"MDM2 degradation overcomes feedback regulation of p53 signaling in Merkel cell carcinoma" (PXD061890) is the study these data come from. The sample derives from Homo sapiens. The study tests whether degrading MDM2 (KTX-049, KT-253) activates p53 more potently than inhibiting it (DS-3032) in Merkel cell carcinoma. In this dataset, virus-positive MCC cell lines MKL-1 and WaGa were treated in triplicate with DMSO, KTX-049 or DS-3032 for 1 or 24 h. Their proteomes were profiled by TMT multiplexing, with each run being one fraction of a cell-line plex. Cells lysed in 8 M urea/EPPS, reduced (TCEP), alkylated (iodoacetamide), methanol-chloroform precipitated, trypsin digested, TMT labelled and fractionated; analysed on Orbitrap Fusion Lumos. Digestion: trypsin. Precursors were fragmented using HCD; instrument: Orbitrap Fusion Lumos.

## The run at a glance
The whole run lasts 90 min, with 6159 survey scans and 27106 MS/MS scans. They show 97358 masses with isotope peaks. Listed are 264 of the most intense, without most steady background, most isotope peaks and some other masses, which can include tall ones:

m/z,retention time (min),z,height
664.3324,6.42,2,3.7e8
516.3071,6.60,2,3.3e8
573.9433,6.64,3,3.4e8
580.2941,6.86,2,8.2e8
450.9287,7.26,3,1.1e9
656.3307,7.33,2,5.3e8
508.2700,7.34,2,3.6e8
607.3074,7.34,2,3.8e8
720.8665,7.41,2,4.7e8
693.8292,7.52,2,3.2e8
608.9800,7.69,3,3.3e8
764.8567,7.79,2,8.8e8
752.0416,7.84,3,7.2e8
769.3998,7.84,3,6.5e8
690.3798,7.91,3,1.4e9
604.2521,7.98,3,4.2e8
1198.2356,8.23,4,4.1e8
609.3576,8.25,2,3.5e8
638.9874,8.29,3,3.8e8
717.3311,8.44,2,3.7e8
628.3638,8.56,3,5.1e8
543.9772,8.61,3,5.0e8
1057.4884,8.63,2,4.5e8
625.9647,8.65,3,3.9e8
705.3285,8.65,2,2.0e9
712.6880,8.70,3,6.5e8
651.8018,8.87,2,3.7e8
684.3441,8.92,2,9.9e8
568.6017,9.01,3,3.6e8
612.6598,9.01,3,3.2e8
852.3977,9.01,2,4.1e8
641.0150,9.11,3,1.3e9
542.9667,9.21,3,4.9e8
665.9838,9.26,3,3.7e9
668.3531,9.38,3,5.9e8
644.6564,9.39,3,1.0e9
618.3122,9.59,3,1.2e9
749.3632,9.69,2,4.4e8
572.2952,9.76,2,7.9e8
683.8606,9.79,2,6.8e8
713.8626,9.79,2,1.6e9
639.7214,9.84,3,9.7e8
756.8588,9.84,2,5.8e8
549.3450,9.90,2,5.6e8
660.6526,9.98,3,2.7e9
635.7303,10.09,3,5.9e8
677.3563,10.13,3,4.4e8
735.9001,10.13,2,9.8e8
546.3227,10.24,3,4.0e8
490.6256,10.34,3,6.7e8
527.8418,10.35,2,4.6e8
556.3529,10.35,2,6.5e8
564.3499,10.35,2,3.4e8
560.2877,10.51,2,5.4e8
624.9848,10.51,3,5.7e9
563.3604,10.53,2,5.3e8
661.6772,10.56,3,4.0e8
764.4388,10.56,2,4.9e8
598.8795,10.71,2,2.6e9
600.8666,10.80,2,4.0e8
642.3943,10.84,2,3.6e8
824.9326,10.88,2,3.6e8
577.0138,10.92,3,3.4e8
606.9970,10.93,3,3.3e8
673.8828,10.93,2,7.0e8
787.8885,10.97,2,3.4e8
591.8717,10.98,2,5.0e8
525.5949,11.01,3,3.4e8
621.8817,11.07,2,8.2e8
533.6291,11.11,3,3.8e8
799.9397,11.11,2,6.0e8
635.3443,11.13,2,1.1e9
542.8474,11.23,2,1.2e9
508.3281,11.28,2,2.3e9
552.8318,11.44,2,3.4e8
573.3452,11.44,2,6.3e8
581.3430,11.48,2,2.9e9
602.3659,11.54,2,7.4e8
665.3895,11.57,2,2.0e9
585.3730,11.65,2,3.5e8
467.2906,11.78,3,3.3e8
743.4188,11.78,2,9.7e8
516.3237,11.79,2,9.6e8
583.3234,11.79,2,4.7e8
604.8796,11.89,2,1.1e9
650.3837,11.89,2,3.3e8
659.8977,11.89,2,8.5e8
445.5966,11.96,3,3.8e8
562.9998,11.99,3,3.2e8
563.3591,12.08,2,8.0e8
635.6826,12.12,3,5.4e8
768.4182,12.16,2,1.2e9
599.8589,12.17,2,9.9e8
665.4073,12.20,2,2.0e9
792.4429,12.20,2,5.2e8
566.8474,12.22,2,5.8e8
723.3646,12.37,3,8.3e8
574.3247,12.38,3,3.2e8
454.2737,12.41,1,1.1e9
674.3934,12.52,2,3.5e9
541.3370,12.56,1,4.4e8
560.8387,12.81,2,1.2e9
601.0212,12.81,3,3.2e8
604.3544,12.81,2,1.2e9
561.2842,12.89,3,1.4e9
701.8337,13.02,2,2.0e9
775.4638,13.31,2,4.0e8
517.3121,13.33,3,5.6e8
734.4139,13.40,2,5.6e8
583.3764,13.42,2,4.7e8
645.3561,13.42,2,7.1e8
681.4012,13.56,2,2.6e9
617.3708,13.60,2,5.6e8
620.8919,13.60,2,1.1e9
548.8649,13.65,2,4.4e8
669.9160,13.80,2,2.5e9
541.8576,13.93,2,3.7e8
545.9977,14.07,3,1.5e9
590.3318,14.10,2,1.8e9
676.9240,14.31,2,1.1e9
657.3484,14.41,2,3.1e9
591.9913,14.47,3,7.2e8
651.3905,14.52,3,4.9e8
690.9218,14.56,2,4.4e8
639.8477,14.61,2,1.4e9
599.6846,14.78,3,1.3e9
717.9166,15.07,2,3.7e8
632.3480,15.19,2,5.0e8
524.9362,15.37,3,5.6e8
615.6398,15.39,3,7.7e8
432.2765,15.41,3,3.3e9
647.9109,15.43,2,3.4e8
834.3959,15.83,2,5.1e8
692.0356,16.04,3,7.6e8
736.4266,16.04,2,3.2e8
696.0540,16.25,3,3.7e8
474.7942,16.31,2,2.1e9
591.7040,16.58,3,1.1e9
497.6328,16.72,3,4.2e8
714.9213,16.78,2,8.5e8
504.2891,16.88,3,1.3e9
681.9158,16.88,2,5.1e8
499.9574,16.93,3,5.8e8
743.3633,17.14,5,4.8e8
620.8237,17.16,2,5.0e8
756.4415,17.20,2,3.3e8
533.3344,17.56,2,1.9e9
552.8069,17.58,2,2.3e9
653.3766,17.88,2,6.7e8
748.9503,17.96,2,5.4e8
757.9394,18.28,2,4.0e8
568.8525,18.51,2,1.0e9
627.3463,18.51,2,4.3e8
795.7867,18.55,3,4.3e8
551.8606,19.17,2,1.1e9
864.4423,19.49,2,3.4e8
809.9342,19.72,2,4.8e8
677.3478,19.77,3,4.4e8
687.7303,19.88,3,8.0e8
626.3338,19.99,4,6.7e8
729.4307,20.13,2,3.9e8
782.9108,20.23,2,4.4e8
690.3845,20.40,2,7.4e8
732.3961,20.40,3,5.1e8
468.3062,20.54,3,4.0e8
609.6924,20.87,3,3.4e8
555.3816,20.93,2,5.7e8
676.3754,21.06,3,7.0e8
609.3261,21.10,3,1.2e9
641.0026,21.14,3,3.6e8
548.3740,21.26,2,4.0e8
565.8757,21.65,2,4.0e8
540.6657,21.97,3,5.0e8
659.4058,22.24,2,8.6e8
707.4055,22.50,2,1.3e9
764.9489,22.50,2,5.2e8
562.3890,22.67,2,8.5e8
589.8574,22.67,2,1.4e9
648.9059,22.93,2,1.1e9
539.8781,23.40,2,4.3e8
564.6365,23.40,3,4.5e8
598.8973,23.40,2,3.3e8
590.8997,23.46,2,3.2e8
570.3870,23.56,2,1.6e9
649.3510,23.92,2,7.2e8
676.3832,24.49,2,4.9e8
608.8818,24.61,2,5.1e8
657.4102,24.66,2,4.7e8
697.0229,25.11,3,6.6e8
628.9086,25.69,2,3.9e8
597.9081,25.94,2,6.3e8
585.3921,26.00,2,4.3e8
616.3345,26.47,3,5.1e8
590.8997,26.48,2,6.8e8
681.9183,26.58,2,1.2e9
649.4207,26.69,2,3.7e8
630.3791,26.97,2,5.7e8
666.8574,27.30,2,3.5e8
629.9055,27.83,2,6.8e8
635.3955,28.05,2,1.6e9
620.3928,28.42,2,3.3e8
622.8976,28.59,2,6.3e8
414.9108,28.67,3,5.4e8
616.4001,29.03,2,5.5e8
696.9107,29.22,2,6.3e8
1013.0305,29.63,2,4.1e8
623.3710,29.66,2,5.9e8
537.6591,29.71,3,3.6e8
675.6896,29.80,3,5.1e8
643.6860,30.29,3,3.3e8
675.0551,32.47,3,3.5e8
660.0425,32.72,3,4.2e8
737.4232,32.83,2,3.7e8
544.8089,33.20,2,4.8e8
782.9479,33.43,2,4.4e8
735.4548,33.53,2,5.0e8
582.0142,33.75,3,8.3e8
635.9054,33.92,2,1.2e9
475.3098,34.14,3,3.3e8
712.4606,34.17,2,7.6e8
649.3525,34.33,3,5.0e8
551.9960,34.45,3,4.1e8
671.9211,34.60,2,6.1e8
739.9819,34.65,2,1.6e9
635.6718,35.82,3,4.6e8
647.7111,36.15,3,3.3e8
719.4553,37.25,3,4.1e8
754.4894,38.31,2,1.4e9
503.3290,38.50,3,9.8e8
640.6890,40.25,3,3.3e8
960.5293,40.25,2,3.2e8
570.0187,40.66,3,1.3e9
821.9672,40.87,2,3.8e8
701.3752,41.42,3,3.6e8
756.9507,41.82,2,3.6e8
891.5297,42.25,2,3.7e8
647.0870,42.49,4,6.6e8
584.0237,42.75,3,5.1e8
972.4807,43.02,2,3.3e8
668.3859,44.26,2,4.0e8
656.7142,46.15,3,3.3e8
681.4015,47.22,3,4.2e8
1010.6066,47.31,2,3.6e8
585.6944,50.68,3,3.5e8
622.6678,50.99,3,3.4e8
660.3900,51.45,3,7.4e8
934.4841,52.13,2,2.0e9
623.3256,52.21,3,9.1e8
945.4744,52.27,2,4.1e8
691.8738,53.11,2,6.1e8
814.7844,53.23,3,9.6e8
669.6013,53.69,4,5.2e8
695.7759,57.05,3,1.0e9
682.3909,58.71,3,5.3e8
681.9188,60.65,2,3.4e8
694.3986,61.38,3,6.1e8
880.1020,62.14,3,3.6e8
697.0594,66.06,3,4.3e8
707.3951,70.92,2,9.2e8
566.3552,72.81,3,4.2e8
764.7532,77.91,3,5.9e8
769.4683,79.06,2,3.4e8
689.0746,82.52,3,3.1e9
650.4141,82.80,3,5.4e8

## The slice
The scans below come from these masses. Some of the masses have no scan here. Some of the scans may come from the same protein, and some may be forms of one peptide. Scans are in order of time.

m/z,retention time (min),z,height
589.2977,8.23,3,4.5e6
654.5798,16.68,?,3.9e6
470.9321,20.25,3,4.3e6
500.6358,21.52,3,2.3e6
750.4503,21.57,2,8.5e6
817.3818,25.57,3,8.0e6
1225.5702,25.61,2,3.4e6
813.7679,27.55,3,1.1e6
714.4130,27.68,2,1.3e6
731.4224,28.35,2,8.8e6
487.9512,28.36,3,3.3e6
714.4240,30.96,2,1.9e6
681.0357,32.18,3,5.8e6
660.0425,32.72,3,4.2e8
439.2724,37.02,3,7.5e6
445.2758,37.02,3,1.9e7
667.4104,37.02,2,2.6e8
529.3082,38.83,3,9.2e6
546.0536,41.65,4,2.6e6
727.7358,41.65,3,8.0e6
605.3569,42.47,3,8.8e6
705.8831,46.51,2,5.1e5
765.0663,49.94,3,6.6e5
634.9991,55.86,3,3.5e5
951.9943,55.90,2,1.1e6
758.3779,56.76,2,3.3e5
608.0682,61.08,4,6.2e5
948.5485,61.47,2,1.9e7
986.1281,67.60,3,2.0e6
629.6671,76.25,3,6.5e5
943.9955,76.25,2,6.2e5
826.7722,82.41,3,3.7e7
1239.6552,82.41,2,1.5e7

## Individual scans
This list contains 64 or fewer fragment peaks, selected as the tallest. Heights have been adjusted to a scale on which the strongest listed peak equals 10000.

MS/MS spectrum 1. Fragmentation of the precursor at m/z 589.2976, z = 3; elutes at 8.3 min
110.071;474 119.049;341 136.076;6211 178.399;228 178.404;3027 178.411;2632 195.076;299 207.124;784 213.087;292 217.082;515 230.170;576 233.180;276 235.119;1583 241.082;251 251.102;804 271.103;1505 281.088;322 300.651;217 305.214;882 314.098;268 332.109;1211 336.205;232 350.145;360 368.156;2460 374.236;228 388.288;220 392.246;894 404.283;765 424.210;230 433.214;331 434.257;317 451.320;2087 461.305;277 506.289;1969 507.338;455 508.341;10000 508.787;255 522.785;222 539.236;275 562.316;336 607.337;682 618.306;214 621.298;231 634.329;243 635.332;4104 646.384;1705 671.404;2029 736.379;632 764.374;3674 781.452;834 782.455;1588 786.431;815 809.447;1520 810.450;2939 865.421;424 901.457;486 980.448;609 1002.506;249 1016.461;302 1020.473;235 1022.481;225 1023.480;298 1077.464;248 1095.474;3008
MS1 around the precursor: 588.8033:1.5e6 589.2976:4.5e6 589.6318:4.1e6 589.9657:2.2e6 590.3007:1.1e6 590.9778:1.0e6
Annotated peaks: 451.320 (y1), 508.341 (y2), 671.404 (y3), 336.205 (y3++), 786.431 (y4), 901.457 (y5), 1002.506 (y6), 392.246 (b1), 506.289 (b2), 635.332 (b3), 764.374 (b4), 865.421 (b5), 980.448 (b6), 1095.474 (b7), 618.306 (b3-NH3), 1077.464 (b7-H2O), 607.337 (a3), 736.379 (a4), 217.082 (internal TD), 314.098 (internal TDD-H2O), 332.109 (internal TDD), 136.076 (immonium Y), 305.214 (cleaved tag)
Best candidate: [+304.2071]-SNEETDDYGK[+304.2071] 0.99

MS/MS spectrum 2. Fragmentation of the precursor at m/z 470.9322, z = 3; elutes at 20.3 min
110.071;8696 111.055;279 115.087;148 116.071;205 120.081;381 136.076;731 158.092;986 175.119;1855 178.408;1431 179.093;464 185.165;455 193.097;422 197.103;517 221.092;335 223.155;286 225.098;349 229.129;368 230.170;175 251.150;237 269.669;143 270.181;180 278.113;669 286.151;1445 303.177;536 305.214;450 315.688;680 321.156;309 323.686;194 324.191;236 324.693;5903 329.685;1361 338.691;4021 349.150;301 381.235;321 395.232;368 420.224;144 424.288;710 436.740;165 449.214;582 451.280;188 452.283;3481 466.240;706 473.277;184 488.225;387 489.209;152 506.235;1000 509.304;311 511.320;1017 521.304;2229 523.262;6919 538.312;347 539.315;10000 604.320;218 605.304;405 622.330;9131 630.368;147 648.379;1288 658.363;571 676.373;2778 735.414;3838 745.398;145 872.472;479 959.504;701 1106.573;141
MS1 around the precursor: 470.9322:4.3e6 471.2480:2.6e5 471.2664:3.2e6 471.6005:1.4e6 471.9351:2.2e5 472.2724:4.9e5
Annotated peaks: 175.119 (y1), 303.177 (y3), 466.240 (y4), 523.262 (y5), 622.330 (y6), 735.414 (y7), 872.472 (y8), 436.740 (y8++), 959.504 (y9), 452.283 (b1), 539.315 (b2), 676.373 (b3), 338.691 (b3++), 395.232 (b4++), 473.277 (b6++), 158.092 (y1-NH3), 229.129 (y2-NH3), 286.151 (y3-NH3), 449.214 (y4-NH3), 506.235 (y5-NH3), 605.304 (y6-NH3), 521.304 (b2-H2O), 658.363 (b3-H2O), 329.685 (b3-H2O++), 424.288 (a1), 511.320 (a2), 648.379 (a3), 193.097 (internal GY-CO), 197.103 (internal SH-CO), 221.092 (internal GY), 223.155 (internal HL-CO), 225.098 (internal SH), 251.150 (internal HL), 270.181 (internal LVG), 278.113 (internal GYG), 349.150 (internal GYGA), 110.071 (immonium H), 120.081 (immonium F), 136.076 (immonium Y), 305.214 (cleaved tag)
Best candidate: [+304.2071]-FSHLVGYGAR 0.99

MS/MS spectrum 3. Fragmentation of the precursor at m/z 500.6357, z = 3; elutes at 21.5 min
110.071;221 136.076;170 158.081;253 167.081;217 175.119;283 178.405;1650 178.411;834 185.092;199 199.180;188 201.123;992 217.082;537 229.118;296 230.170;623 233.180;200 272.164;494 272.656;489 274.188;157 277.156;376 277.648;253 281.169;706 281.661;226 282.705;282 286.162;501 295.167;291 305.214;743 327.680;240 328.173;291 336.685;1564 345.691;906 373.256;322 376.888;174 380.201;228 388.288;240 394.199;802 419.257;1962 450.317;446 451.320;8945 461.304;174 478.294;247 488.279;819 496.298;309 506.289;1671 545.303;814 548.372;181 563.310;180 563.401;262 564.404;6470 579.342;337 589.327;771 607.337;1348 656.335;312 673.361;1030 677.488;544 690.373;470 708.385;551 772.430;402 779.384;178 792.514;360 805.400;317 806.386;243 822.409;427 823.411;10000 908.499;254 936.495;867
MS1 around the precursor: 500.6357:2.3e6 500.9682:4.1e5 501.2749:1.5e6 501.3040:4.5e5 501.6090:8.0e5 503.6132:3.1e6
Annotated peaks: 451.320 (y1), 564.404 (y2), 282.705 (y2++), 677.488 (y3), 792.514 (y4), 419.257 (b1), 506.289 (b2), 607.337 (b3), 708.385 (b4), 823.411 (b5), 936.495 (b6), 488.279 (b2-H2O), 589.327 (b3-H2O), 690.373 (b4-H2O), 805.400 (b5-H2O), 806.386 (b5-NH3), 478.294 (a2), 579.342 (a3), 908.499 (a6), 201.123 (internal DI-CO), 217.082 (internal TD), 229.118 (internal DI), 305.214 (cleaved tag)
Best candidate: [+304.2071]-NSTTDILK[+304.2071] 0.99

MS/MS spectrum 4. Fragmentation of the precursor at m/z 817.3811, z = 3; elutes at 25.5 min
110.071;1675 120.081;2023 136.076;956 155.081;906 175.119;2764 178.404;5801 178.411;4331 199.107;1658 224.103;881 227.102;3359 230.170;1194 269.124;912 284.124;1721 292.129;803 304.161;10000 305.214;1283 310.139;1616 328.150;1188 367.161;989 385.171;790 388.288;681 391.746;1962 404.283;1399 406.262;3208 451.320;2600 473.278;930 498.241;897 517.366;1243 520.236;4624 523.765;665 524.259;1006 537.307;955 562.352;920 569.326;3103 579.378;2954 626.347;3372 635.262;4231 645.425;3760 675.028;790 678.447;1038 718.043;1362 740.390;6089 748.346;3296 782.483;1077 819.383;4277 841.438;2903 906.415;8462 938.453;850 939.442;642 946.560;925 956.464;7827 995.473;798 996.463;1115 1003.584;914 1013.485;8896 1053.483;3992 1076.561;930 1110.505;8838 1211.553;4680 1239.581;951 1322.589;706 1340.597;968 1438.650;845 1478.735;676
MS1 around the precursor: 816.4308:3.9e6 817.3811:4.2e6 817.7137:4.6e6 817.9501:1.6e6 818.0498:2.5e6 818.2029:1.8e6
Annotated peaks: 175.119 (y1), 304.161 (y2), 520.236 (y4), 635.262 (y5), 748.346 (y6), 819.383 (y7), 906.415 (y8), 1053.483 (y9), 1110.505 (y10), 1211.553 (y11), 1340.597 (y12), 406.262 (b1), 569.326 (b2), 626.347 (b3), 740.390 (b4), 841.438 (b5), 956.464 (b6), 1013.485 (b7), 1239.581 (b9), 1322.589 (y12-H2O), 938.453 (b6-H2O), 939.442 (b6-NH3), 995.473 (b7-H2O), 996.463 (b7-NH3), 155.081 (internal GP), 199.107 (internal PE-CO), 227.102 (internal PE), 284.124 (internal GPE), 292.129 (internal GFS), 310.139 (internal PET-H2O), 328.150 (internal PET), 385.171 (internal GPET), 120.081 (immonium F), 136.076 (immonium Y), 305.214 (cleaved tag)
Best candidate: [+304.2071]-TYGNTDGPETGFSAIDTDER 0.99

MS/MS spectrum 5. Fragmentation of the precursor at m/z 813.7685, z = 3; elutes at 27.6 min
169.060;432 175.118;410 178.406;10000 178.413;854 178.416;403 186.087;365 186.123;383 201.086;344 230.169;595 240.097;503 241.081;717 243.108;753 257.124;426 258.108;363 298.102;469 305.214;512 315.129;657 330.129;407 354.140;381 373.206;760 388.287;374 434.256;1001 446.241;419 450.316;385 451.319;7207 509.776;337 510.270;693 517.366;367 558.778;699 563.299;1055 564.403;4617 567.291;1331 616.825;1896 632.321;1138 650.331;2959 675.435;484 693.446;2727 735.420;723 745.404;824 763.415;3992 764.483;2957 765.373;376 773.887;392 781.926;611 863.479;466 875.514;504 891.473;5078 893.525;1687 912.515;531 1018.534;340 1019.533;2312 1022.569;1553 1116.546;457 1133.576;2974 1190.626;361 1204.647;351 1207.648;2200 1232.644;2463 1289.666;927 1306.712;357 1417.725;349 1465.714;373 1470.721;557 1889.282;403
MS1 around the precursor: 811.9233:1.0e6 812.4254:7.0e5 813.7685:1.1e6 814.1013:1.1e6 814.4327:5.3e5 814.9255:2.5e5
Annotated peaks: 451.319 (y1), 564.403 (y2), 693.446 (y3), 764.483 (y4), 893.525 (y5), 1022.569 (y6), 1207.648 (y8), 1306.712 (y9), 434.256 (b1), 563.299 (b2), 650.331 (b3), 763.415 (b4), 891.473 (b5), 1019.533 (b6), 1133.576 (b7), 1232.644 (b8), 1289.666 (b9), 1417.725 (b10), 675.435 (y3-H2O), 875.514 (y5-H2O), 1190.626 (y8-NH3), 632.321 (b3-H2O), 745.404 (b4-H2O), 1116.546 (b7-NH3), 735.420 (a4), 863.479 (a5), 1204.647 (a8), 186.087 (internal GQ), 201.086 (internal EA), 240.097 (internal QE-H2O), 243.108 (internal QN), 257.124 (internal QQ), 258.108 (internal QE), 315.129 (internal GQE), 330.129 (internal EEA), 305.214 (cleaved tag)
Best candidate: [+304.2071]-EESLQQNVGQEEAEIK[+304.2071] 0.99

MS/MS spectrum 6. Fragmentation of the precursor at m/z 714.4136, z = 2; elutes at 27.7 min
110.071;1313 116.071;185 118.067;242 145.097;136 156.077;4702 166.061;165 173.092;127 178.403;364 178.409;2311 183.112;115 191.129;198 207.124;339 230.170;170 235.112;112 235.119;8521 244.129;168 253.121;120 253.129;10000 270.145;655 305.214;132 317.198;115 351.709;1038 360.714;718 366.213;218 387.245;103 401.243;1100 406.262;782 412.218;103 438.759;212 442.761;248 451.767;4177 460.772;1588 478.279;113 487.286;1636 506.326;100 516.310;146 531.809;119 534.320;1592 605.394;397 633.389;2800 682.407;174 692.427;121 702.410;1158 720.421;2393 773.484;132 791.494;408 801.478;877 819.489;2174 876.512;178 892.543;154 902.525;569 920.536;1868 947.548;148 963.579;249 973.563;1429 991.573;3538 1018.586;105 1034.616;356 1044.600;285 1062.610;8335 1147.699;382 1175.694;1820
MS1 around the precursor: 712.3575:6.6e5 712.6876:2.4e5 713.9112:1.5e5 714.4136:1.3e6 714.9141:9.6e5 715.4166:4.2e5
Annotated peaks: 156.077 (y1), 253.129 (y2), 366.213 (y3), 406.262 (b1), 534.320 (b2), 633.389 (b3), 720.421 (b4), 819.489 (b5), 920.536 (b6), 991.573 (b7), 1062.610 (b8), 1175.694 (b9), 235.119 (y2-H2O), 516.310 (b2-H2O), 702.410 (b4-H2O), 801.478 (b5-H2O), 902.525 (b6-H2O), 973.563 (b7-H2O), 1044.600 (b8-H2O), 506.326 (a2), 605.394 (a3), 692.427 (a4), 791.494 (a5), 892.543 (a6), 963.579 (a7), 1034.616 (a8), 1147.699 (a9), 145.097 (internal TA-CO), 173.092 (internal TA), 244.129 (internal TAA), 110.071 (immonium H), 305.214 (cleaved tag)
Best candidate: [+304.2071]-TQVSVTAAIPH 0.99

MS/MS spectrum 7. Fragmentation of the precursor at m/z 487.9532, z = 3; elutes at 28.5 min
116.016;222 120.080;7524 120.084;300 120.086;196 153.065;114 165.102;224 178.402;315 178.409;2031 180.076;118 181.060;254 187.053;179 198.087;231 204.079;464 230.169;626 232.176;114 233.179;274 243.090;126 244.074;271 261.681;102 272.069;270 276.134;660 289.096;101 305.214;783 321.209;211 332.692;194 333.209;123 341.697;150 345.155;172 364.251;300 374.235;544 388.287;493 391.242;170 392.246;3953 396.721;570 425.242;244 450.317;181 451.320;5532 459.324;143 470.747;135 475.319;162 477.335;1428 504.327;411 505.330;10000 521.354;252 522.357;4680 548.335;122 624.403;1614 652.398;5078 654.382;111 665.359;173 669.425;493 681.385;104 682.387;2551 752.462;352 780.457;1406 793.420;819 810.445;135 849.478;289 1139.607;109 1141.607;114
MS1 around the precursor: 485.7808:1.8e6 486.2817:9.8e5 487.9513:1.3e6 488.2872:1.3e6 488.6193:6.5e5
Annotated peaks: 451.320 (y1), 522.357 (y2), 261.681 (y2++), 682.387 (y3), 341.697 (y3++), 810.445 (y4), 392.246 (b1), 505.330 (b2), 652.398 (b3), 780.457 (b4), 665.359 (y3-NH3), 793.420 (y4-NH3), 470.747 (y5-NH3++), 364.251 (a1), 477.335 (a2), 624.403 (a3), 752.462 (a4), 276.134 (internal FQ), 289.096 (internal QC[+57.0215]), 120.080 (immonium F), 305.214 (cleaved tag)
Best candidate: [+304.2071]-SLFQC[+57.0215]AK[+304.2071] 0.98

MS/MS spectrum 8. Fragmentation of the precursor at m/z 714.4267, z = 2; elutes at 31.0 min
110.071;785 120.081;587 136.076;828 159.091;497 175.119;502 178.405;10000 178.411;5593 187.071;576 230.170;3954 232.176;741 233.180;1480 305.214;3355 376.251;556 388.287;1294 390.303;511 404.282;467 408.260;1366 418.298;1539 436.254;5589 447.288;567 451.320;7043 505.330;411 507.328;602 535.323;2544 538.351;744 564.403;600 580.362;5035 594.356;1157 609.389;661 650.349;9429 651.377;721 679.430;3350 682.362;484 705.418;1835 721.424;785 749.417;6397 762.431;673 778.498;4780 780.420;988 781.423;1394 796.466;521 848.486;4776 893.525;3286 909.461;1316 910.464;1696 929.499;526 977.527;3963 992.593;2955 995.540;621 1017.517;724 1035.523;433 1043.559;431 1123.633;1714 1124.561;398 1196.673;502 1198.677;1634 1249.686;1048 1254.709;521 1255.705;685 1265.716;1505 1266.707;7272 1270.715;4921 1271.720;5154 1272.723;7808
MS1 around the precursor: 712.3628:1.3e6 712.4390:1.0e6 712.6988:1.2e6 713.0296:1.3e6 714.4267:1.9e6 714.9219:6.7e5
Annotated peaks: 451.320 (y1), 580.362 (y2), 679.430 (y3), 778.498 (y4), 893.525 (y5), 992.593 (y6), 436.254 (b1), 535.323 (b2), 650.349 (b3), 749.417 (b4), 848.486 (b5), 977.527 (b6), 408.260 (a1), 507.328 (a2), 721.424 (a4), 705.418 (p-H2O++), 305.214 (cleaved tag)
Best candidate: [+304.2071]-MVDVVEK[+304.2071] 0.99

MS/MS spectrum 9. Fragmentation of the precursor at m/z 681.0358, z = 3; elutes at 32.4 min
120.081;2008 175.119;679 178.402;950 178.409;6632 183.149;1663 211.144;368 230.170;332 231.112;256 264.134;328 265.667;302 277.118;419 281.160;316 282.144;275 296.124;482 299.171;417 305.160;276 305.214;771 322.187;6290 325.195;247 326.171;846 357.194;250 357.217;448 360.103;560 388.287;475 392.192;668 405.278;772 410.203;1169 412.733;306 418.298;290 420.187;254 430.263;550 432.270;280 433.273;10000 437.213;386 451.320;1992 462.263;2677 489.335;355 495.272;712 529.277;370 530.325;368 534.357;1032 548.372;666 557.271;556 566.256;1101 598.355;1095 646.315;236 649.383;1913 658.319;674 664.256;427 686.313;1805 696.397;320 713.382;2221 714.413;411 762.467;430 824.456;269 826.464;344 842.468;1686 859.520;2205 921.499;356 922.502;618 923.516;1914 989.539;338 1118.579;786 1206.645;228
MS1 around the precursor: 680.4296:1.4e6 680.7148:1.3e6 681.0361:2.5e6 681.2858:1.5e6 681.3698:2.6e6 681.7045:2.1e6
Annotated peaks: 451.320 (y1), 598.355 (y2), 713.382 (y3), 357.194 (y3++), 826.464 (y4), 923.516 (y5), 462.263 (y5++), 433.273 (b1), 530.325 (b2), 714.413 (b4), 842.468 (b5), 989.539 (b6), 1118.579 (b7), 534.357 (y2-CH4SO), 649.383 (y3-CH4SO), 325.195 (y3-CH4SO++), 762.467 (y4-CH4SO), 859.520 (y5-CH4SO), 430.263 (y5-CH4SO++), 696.397 (b4-H2O), 824.456 (b5-H2O), 405.278 (a1), 183.149 (internal PL-CO), 211.144 (internal PL), 264.134 (internal PPS-H2O), 277.118 (internal FE), 282.144 (internal PPS), 326.171 (internal PLD), 410.203 (internal PPSQ), 557.271 (internal PPSQF), 686.313 (internal PPSQFE), 120.081 (immonium F), 305.214 (cleaved tag)
Best candidate: [+304.2071]-QPPSQFEPLDM[+15.9949]K[+304.2071] 0.99

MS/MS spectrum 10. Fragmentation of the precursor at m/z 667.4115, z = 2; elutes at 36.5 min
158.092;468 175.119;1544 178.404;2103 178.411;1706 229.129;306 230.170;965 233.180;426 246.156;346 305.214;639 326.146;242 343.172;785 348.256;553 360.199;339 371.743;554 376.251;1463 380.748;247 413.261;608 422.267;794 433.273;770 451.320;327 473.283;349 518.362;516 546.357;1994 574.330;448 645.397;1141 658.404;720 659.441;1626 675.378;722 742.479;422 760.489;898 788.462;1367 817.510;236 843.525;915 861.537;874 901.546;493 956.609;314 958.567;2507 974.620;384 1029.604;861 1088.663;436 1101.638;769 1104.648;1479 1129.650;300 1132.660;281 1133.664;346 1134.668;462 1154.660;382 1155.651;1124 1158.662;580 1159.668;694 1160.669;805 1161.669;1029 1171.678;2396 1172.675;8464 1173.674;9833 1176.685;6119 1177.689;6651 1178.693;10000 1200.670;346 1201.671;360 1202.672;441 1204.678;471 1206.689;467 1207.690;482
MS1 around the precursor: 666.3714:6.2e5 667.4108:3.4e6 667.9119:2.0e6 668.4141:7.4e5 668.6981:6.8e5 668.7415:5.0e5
Annotated peaks: 175.119 (y1), 246.156 (y2), 360.199 (y3), 473.283 (y4), 574.330 (y5), 675.378 (y6), 788.462 (y7), 901.546 (y8), 958.567 (y9), 376.251 (b1), 433.273 (b2), 546.357 (b3), 659.441 (b4), 760.489 (b5), 861.537 (b6), 974.620 (b7), 1088.663 (b8), 158.092 (y1-NH3), 229.129 (y2-NH3), 343.172 (y3-NH3), 742.479 (b5-H2O), 843.525 (b6-H2O), 956.609 (b7-H2O), 348.256 (a1), 518.362 (a3), 658.404 (p-H2O++), 305.214 (cleaved tag)
Best candidate: [+304.2071]-AGILTTLNAR 0.99

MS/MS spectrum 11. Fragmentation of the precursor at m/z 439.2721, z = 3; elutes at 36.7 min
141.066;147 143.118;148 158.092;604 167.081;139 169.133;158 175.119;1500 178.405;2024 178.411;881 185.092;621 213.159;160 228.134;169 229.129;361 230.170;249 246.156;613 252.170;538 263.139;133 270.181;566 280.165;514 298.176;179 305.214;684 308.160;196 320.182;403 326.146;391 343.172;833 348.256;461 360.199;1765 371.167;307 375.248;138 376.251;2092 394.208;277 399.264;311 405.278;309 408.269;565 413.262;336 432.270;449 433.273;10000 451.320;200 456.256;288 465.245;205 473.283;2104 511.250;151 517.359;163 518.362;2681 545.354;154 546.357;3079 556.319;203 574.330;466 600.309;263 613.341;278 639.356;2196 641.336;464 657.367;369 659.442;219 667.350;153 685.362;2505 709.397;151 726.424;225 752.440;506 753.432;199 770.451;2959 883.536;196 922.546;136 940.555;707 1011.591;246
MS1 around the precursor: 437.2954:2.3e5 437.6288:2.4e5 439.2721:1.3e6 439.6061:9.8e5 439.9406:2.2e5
Relative to scan 10, the neutral mass is about 18.01 Da lighter. The peaks in common include scan 10's b2, b3, b4, y1, y2, y3, y4 and y5. Shifted by that mass: that scan's y6 to 657.367, y7 to 770.451, y8 to 883.536, y9 to 940.555.
Annotated peaks: 175.119 (y1), 246.156 (y2), 360.199 (y3), 473.283 (y4), 574.330 (y5), 657.367 (y6), 770.451 (y7), 883.536 (y8), 940.555 (y9), 376.251 (b1), 433.273 (b2), 546.357 (b3), 659.442 (b4), 158.092 (y1-NH3), 229.129 (y2-NH3), 343.172 (y3-NH3), 456.256 (y4-NH3), 556.319 (y5-H2O), 639.356 (y6-H2O), 320.182 (y6-H2O++), 752.440 (y7-H2O), 753.432 (y7-NH3), 922.546 (y9-H2O), 348.256 (a1), 405.278 (a2), 518.362 (a3), 167.081 (internal T[-18.0106]T-H2O), 185.092 (internal T[-18.0106]T), 228.134 (internal LN), 280.165 (internal LT[-18.0106]T-H2O), 298.176 (internal LT[-18.0106]T), 305.214 (cleaved tag)
Best candidate: [+304.2071]-AGILT[-18.0106]TLNAR 0.85 or [+304.2071]-AGILTT[-18.0106]LNAR 0.05
These differ only in where the modification sits.

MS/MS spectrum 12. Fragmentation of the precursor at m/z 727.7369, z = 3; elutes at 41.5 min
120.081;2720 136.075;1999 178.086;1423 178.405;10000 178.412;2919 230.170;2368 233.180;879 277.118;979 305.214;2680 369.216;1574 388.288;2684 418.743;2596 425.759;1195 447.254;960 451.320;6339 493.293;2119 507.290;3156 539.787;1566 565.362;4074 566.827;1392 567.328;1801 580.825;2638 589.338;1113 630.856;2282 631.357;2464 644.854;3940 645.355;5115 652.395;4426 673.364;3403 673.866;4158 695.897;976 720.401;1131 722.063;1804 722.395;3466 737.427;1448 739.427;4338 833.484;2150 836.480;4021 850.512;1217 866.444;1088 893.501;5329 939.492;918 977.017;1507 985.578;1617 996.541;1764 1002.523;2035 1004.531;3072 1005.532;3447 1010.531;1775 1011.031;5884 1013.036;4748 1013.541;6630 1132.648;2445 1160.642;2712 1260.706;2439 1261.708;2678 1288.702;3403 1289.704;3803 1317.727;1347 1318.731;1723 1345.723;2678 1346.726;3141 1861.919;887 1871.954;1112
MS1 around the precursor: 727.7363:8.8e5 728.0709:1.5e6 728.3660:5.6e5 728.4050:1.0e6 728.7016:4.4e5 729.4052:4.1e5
Annotated peaks: 451.320 (y1), 565.362 (y2), 652.395 (y3), 739.427 (y4), 836.480 (y5), 418.743 (y5++), 893.501 (y6), 447.254 (y6++), 737.427 (b3), 369.216 (b3++), 850.512 (b4), 425.759 (b4++), 507.290 (b5++), 1160.642 (b6), 580.825 (b6++), 1288.702 (b7), 644.854 (b7++), 1345.723 (b8), 673.364 (b8++), 722.395 (y4-NH3), 1004.531 (y7-NH3), 720.401 (b3-NH3), 833.484 (b4-NH3), 996.541 (b5-NH3), 1132.648 (a6), 1260.706 (a7), 1317.727 (a8), 722.063 (p-NH3+++), 277.118 (internal FE), 120.081 (immonium F), 136.075 (immonium Y), 305.214 (cleaved tag), 645.355 (b7++ 13C), 673.866 (b8++ 13C), 1005.532 (y7-NH3 13C), 1261.708 (a7 13C), 1289.704 (b7 13C), 1318.731 (a8 13C), 1346.726 (b8 13C)
Best candidate: [+304.2071]-RFELYFQGPSSNK[+304.2071] 0.99

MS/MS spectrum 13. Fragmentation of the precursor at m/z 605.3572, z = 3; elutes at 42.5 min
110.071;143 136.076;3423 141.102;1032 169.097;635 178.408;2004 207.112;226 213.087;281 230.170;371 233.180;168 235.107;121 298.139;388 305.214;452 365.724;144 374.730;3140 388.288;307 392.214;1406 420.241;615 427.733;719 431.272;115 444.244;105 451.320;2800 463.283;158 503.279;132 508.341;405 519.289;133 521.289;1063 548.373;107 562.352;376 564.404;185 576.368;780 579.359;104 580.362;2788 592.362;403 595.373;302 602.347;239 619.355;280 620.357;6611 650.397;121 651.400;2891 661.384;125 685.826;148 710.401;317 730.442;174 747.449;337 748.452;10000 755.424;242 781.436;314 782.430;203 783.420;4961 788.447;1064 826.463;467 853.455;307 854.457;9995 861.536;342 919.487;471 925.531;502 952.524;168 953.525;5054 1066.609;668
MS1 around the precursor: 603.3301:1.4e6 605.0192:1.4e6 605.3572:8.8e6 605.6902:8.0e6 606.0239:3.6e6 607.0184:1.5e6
Annotated peaks: 451.320 (y1), 580.362 (y2), 651.400 (y3), 748.452 (y4), 374.730 (y4++), 861.536 (y5), 431.272 (y5++), 420.241 (b1), 521.289 (b2), 620.357 (b3), 783.420 (b4), 854.457 (b5), 953.525 (b6), 1066.609 (b7), 562.352 (y2-H2O), 730.442 (y4-H2O), 365.724 (y4-H2O++), 503.279 (b2-H2O), 602.347 (b3-H2O), 592.362 (a3), 755.424 (a4), 826.463 (a5), 925.531 (a6), 141.102 (internal PA-CO), 169.097 (internal PA), 207.112 (internal YA-CO), 235.107 (internal YA), 298.139 (internal PAE), 136.076 (immonium Y), 305.214 (cleaved tag)
Best candidate: [+304.2071]-DTVYAVIPAEK[+304.2071] 0.99

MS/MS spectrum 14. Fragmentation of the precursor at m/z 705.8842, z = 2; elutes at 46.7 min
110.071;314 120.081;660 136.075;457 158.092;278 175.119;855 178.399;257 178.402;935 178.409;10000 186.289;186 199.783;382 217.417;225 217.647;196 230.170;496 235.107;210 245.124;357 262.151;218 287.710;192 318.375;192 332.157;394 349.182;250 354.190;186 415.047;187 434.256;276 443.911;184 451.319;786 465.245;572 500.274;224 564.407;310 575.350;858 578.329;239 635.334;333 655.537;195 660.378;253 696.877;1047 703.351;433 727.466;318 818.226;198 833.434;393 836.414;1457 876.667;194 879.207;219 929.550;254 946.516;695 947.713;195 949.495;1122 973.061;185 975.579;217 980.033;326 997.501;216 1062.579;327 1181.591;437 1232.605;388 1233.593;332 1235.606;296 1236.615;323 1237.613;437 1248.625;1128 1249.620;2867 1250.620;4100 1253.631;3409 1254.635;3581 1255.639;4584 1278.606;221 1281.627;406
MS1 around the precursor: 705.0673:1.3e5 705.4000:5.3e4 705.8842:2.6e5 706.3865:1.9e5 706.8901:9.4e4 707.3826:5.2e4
Annotated peaks: 175.119 (y1), 262.151 (y2), 349.182 (y3), 575.350 (y5), 833.434 (y7), 946.516 (y8), 465.245 (b1), 578.329 (b2), 836.414 (b4), 949.495 (b5), 1062.579 (b6), 158.092 (y1-NH3), 245.124 (y2-NH3), 332.157 (y3-NH3), 696.877 (p-H2O++)
Best candidate: [+304.2071]-C[+57.0215]LEELLSSR 0.99

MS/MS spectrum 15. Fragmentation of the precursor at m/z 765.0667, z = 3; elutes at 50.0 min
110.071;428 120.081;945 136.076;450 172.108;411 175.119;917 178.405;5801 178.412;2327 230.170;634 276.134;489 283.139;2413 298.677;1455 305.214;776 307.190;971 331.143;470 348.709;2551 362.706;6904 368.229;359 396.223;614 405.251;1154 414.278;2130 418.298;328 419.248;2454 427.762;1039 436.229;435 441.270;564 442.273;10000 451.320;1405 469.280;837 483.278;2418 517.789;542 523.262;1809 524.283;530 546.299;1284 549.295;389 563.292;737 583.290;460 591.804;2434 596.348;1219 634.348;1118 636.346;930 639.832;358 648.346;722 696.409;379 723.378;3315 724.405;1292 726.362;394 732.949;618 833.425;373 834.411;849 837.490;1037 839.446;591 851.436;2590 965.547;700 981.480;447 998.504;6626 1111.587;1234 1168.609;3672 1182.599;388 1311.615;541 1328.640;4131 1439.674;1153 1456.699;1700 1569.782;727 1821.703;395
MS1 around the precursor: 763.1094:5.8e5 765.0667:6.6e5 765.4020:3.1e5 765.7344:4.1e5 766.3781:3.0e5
Annotated peaks: 175.119 (y1), 436.229 (y3), 523.262 (y4), 636.346 (y5), 723.378 (y6), 851.436 (y7), 998.504 (y8), 1111.587 (y9), 1168.609 (y10), 1328.640 (y11), 1456.699 (y12), 1569.782 (y13), 442.273 (b1), 596.348 (b3), 298.677 (b3++), 724.405 (b4), 362.706 (b4++), 837.490 (b5), 419.248 (b5++), 965.547 (b6), 483.278 (b6++), 563.292 (b7++), 1182.599 (b8), 591.804 (b8++), 648.346 (b9++), 833.425 (y7-H2O), 834.411 (y7-NH3), 981.480 (y8-NH3), 1311.615 (y11-NH3), 1439.674 (y12-NH3), 583.290 (b8-NH3++), 639.832 (b9-NH3++), 414.278 (a1), 696.409 (a4), 276.134 (internal FQ), 283.139 (internal PGQ), 331.143 (internal C[+57.0215]GI), 396.223 (internal PGQL), 524.283 (internal PGQLQ), 110.071 (immonium H), 120.081 (immonium F), 305.214 (cleaved tag)
Best candidate: [+304.2071]-HPGQLQC[+57.0215]GIFQSISFNR 0.99

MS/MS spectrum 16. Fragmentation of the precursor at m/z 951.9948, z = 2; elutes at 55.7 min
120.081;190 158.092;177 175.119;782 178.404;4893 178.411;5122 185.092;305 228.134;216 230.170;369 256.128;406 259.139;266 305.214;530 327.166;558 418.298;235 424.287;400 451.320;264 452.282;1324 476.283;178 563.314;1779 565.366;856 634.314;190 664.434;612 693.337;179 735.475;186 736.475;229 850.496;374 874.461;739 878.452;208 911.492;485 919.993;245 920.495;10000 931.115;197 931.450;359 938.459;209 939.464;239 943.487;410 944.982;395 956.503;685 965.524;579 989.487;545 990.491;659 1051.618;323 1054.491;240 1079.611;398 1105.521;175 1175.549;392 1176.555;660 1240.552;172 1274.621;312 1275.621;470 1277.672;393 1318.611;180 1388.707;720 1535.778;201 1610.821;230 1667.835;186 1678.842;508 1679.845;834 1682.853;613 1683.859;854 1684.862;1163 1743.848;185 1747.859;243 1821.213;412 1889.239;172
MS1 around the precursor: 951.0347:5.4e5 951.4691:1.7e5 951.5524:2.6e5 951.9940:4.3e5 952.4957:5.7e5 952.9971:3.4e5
Annotated peaks: 175.119 (y1), 476.283 (y4), 563.314 (y5), 938.459 (y8), 452.282 (b1), 565.366 (b2), 664.434 (b3), 735.475 (b4), 850.496 (b5), 965.524 (b6), 158.092 (y1-NH3), 259.139 (y2-NH3), 874.461 (y8-CH4SO), 989.487 (y9-CH4SO), 1175.549 (y11-CH4SO), 1274.621 (y12-CH4SO), 424.287 (a1), 919.993 (p-CH4SO++), 943.487 (p-NH3++), 120.081 (immonium F), 305.214 (cleaved tag), 939.464 (y8 13C), 990.491 (y9-CH4SO 13C), 1275.621 (y12-CH4SO 13C)
Best candidate: [+304.2071]-FLVADDIM[+15.9949]DSSLTR 0.99

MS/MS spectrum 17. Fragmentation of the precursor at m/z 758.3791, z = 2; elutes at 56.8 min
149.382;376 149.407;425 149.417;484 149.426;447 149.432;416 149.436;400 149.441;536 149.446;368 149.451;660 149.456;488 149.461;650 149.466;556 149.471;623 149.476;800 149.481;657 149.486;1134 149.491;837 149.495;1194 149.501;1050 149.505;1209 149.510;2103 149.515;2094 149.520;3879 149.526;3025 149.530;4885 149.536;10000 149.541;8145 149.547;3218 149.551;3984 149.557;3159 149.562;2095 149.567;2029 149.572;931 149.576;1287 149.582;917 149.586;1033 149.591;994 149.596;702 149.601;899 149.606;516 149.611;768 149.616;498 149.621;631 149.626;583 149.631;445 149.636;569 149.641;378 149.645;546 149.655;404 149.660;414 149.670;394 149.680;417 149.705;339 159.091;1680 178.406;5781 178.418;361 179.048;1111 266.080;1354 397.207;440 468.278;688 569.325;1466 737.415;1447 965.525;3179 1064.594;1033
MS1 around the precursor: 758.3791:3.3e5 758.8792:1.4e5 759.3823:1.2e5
Annotated peaks: 179.048 (y1), 266.080 (y2), 468.278 (b1), 569.325 (b2), 737.415 (b4), 965.525 (b6), 1064.594 (b7), 159.091 (immonium W)
Best candidate: [+304.2071]-YTPAIDVWSC[+57.0215] 0.85 or another sequence or form 0.15

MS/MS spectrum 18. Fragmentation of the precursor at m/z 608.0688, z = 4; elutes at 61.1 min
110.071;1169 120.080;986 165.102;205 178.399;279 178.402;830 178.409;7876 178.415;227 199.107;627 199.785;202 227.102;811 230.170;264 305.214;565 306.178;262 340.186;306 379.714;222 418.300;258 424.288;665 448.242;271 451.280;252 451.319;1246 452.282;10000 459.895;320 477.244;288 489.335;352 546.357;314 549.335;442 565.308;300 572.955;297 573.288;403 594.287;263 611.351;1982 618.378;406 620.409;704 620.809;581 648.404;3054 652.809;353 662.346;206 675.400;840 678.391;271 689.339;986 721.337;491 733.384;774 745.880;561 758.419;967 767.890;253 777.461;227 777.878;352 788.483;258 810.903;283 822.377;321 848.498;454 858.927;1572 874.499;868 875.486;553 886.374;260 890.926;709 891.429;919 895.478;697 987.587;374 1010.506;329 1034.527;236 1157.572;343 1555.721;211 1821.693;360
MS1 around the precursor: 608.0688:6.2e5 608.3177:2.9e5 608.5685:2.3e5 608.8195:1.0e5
Annotated peaks: 451.319 (y1), 611.351 (y2), 306.178 (y2++), 758.419 (y3), 379.714 (y3++), 895.478 (y4), 448.242 (y4++), 1010.506 (y5), 1157.572 (y6), 652.809 (y7++), 721.337 (y8++), 777.878 (y9++), 890.926 (y11++), 594.287 (y11+++), 452.282 (b1), 549.335 (b2), 648.404 (b3), 874.499 (b5), 987.587 (b6), 620.809 (y7-CH4SO++), 689.339 (y8-CH4SO++), 745.880 (y9-CH4SO++), 858.927 (y11-CH4SO++), 424.288 (a1), 620.409 (a3), 199.107 (internal PE-CO), 227.102 (internal PE), 340.186 (internal PEL), 477.244 (internal PELH), 110.071 (immonium H), 120.080 (immonium F), 305.214 (cleaved tag), 891.429 (y11++ 13C)
Best candidate: [+304.2071]-FPVPELHM[+15.9949]FDHFC[+57.0215]K[+304.2071] selected as M+1 0.99

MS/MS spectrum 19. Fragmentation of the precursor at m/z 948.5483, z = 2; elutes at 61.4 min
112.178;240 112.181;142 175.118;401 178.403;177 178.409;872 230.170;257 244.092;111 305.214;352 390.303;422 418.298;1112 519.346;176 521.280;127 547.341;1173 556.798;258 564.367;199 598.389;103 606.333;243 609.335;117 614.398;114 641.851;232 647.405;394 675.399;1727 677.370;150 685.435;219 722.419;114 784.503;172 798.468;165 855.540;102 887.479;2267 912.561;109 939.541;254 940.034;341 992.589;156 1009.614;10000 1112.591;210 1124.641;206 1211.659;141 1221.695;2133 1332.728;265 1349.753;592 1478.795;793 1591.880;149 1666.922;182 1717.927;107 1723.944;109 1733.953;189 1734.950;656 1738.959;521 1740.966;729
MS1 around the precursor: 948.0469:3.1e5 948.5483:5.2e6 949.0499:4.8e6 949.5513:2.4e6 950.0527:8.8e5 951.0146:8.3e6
Annotated peaks: 175.118 (y1), 614.398 (y6), 685.435 (y7), 784.503 (y8), 855.540 (y9), 912.561 (y10), 1009.614 (y11), 1124.641 (y12), 1221.695 (y13), 1349.753 (y14), 1478.795 (y15), 418.298 (b1), 547.341 (b2), 675.399 (b3), 887.479 (b5), 1112.591 (b8), 1211.659 (b9), 992.589 (y11-NH3), 1332.728 (y14-NH3), 390.303 (a1), 519.346 (a2), 647.405 (a3), 939.541 (p-H2O++), 940.034 (p-NH3++), 305.214 (cleaved tag)
Best candidate: [+304.2071]-LEQPDPGAVAAAAILR 0.99

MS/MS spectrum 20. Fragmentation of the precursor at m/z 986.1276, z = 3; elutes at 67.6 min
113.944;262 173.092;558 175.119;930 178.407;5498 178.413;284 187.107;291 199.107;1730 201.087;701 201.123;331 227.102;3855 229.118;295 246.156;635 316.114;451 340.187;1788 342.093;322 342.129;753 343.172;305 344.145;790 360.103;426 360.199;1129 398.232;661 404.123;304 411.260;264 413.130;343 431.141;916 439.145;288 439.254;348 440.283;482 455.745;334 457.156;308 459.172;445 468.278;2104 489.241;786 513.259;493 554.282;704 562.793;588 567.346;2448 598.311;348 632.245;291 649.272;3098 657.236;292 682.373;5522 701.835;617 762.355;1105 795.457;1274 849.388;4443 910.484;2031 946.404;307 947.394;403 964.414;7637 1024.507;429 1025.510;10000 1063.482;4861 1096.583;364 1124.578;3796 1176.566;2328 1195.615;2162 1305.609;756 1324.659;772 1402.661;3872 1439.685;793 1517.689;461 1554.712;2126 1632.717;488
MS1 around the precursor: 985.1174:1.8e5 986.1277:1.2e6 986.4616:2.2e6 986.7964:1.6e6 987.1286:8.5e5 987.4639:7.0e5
Annotated peaks: 175.119 (y1), 246.156 (y2), 360.199 (y3), 489.241 (y4), 649.272 (y5), 762.355 (y6), 849.388 (y7), 964.414 (y8), 1063.482 (y9), 1176.566 (y10), 1305.609 (y11), 1402.661 (y12), 701.835 (y12++), 1517.689 (y13), 1632.717 (y14), 468.278 (b1), 567.346 (b2), 682.373 (b3), 795.457 (b4), 910.484 (b5), 1025.510 (b6), 1124.578 (b7), 1195.615 (b8), 1324.659 (b9), 1439.685 (b10), 1554.712 (b11), 343.172 (y3-NH3), 632.245 (y5-NH3), 946.404 (y8-H2O), 947.394 (y8-NH3), 440.283 (a1), 1096.583 (a7), 173.092 (internal AE-CO), 199.107 (internal PE-CO), 201.087 (internal AE), 201.123 (internal SI), 227.102 (internal PE), 229.118 (internal DL), 316.114 (internal AED), 340.187 (internal PEL), 342.093 (internal EDD-H2O), 342.129 (internal DPE), 344.145 (internal DLD), 360.103 (internal EDD), 404.123 (internal C[+57.0215]EN), 431.141 (internal AEDD), 439.254 (internal PELV), 457.156 (internal EDDP), 459.172 (internal DLDD), 554.282 (internal PELVD)
Best candidate: [+304.2071]-YVDLDDVAEDDPELVDSIC[+57.0215]ENAR 0.99

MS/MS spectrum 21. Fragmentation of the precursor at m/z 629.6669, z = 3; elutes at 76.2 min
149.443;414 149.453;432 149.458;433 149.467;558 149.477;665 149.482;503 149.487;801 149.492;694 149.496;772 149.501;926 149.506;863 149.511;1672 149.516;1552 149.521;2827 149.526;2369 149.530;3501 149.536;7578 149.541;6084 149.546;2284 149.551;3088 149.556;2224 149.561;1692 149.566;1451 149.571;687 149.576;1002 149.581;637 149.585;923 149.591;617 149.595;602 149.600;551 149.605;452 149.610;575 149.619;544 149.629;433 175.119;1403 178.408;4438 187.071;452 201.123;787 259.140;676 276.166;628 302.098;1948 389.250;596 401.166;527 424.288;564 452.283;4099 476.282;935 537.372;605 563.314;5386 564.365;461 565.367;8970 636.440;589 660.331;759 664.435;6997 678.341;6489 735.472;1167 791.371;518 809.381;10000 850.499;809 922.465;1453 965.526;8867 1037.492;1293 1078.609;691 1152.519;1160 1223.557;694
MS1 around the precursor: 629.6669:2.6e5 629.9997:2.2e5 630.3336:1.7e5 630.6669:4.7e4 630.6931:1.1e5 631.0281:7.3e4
Relative to scan 16, the neutral mass is about 16.00 Da lighter. The peaks in common include scan 16's b2, b3, b4, b5, b6, y1, y4 and y5. Shifted by that mass: that scan's y8 to 922.465.
Annotated peaks: 175.119 (y1), 276.166 (y2), 389.250 (y3), 476.282 (y4), 563.314 (y5), 678.341 (y6), 809.381 (y7), 922.465 (y8), 1037.492 (y9), 1152.519 (y10), 1223.557 (y11), 452.283 (b1), 565.367 (b2), 664.435 (b3), 735.472 (b4), 850.499 (b5), 965.526 (b6), 1078.609 (b7), 259.140 (y2-NH3), 660.331 (y6-H2O), 791.371 (y7-H2O), 424.288 (a1), 537.372 (a2), 636.440 (a3), 187.071 (internal AD), 201.123 (internal SL), 302.098 (internal ADD), 401.166 (internal VADD)
Best candidate: [+304.2071]-FLVADDIMDSSLTR 0.99

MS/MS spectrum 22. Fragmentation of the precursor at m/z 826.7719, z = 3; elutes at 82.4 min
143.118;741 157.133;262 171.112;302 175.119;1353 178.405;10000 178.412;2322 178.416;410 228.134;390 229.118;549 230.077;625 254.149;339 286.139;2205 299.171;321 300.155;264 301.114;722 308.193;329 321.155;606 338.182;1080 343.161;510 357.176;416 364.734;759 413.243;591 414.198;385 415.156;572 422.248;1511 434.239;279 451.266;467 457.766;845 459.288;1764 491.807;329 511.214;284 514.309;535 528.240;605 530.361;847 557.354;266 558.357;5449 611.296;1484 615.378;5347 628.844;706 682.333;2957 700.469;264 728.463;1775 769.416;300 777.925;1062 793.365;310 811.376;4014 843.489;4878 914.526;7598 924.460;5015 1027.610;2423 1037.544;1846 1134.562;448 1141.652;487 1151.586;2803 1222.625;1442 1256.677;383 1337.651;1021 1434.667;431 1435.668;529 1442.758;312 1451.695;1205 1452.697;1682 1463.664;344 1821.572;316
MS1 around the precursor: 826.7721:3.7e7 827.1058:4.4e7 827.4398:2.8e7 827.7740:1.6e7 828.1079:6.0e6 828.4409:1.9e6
Annotated peaks: 175.119 (y1), 338.182 (y2), 451.266 (y3), 611.296 (y4), 682.333 (y5), 811.376 (y6), 924.460 (y7), 1037.544 (y8), 1151.586 (y9), 1222.625 (y10), 1337.651 (y11), 1451.695 (y12), 459.288 (b2), 558.357 (b3), 615.378 (b4), 728.463 (b5), 843.489 (b6), 914.526 (b7), 1027.610 (b8), 1141.652 (b9), 1256.677 (b10), 321.155 (y2-NH3), 434.239 (y3-NH3), 793.365 (y6-H2O), 1134.562 (y9-NH3), 1434.667 (y12-NH3), 530.361 (a3), 700.469 (a5), 143.118 (internal GL-CO), 171.112 (internal GL), 228.134 (internal IN), 229.118 (internal LD), 230.077 (internal ND), 286.139 (internal GLD), 299.171 (internal AIN), 300.155 (internal LDA), 301.114 (internal NDA), 343.161 (internal IND), 357.176 (internal GLDA), 414.198 (internal DAIN), 415.156 (internal NDAN), 1435.668 (y12-NH3 13C), 1452.697 (y12 13C)
Best candidate: [+304.2071]-PGVGLDAINDANLLEAC[+57.0215]IYR 0.99

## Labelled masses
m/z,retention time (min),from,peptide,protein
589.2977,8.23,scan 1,[+304.2071]-SNEETDDYGK[+304.2071],CDK12
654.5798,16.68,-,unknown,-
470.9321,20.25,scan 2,[+304.2071]-FSHLVGYGAR,MIPEP
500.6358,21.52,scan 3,[+304.2071]-NSTTDILK[+304.2071],MIPEP
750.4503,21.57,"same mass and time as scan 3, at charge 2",[+304.2071]-NSTTDILK[+304.2071],MIPEP
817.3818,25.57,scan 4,[+304.2071]-TYGNTDGPETGFSAIDTDER,CDK12
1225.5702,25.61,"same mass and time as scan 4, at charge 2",[+304.2071]-TYGNTDGPETGFSAIDTDER,CDK12
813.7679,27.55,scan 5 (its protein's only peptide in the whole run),[+304.2071]-EESLQQNVGQEEAEIK[+304.2071],ASXL1 (rests on one peptide)
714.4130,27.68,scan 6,[+304.2071]-TQVSVTAAIPH,CDK12
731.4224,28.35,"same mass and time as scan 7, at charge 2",[+304.2071]-SLFQC[+57.0215]AK[+304.2071],ZNF592
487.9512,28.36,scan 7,[+304.2071]-SLFQC[+57.0215]AK[+304.2071],ZNF592
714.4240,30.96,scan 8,[+304.2071]-MVDVVEK[+304.2071],MCM7
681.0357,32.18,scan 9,[+304.2071]-QPPSQFEPLDM[+15.9949]K[+304.2071],MCM7
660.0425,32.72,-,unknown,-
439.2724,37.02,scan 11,[+304.2071]-AGILT[-18.0106]TLNAR (site uncertain),MCM7
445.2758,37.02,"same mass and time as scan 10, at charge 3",[+304.2071]-AGILTTLNAR,MCM7
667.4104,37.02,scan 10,[+304.2071]-AGILTTLNAR,MCM7
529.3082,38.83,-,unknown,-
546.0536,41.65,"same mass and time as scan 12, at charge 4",[+304.2071]-RFELYFQGPSSNK[+304.2071],MCM7
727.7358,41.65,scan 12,[+304.2071]-RFELYFQGPSSNK[+304.2071],MCM7
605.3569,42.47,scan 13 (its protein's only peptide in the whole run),[+304.2071]-DTVYAVIPAEK[+304.2071],ATPAF1 (rests on one peptide)
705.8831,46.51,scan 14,[+304.2071]-C[+57.0215]LEELLSSR,MIPEP
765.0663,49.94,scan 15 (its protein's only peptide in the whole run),[+304.2071]-HPGQLQC[+57.0215]GIFQSISFNR,TIFA (rests on one peptide)
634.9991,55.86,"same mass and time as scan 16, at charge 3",[+304.2071]-FLVADDIM[+15.9949]DSSLTR,FDPS
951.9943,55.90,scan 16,[+304.2071]-FLVADDIM[+15.9949]DSSLTR,FDPS
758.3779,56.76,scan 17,[+304.2071]-YTPAIDVWSC[+57.0215],CDK12 (or a close relative)
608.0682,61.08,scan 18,[+304.2071]-FPVPELHM[+15.9949]FDHFC[+57.0215]K[+304.2071] selected as M+1,ZNF592
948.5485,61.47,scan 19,[+304.2071]-LEQPDPGAVAAAAILR,TKFC
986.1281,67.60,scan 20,[+304.2071]-YVDLDDVAEDDPELVDSIC[+57.0215]ENAR,MCM7
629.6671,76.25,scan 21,[+304.2071]-FLVADDIMDSSLTR,FDPS
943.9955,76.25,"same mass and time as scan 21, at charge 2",[+304.2071]-FLVADDIMDSSLTR,FDPS
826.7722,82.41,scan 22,[+304.2071]-PGVGLDAINDANLLEAC[+57.0215]IYR,FDPS
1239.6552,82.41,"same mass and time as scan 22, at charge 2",[+304.2071]-PGVGLDAINDANLLEAC[+57.0215]IYR,FDPS

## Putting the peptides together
- Scans 1, 4, 6 and 17: 4 peptides of Cyclin-dependent kinase 12 (CDK12, Q9NYV4). These scans cover residues 154-163, 611-621, 913-922 and 1337-1356 of its 1490 residues. 1 of the peptides could also come from a close relative.
- Scans 2, 3 and 14: 3 peptides of Mitochondrial intermediate peptidase (MIPEP, Q99797). These scans cover residues 281-289, 594-601 and 622-631 of its 713 residues.
- Scans 7 and 18: 2 peptides of Zinc finger protein 592 (ZNF592, Q92610). These scans cover residues 189-202 and 1122-1128 of its 1267 residues.
- Scans 8, 9, 10, 11, 12 and 20: 5 peptides of DNA replication licensing factor MCM7 (MCM7, P33993). These scans cover residues 49-71, 133-145, 472-481, 546-557 and 621-627 of its 719 residues.
- Scans 16, 21 and 22: 2 peptides of Farnesyl pyrophosphate synthase (FDPS, P14324). These scans cover residues 165-178 and 188-207 of its 419 residues.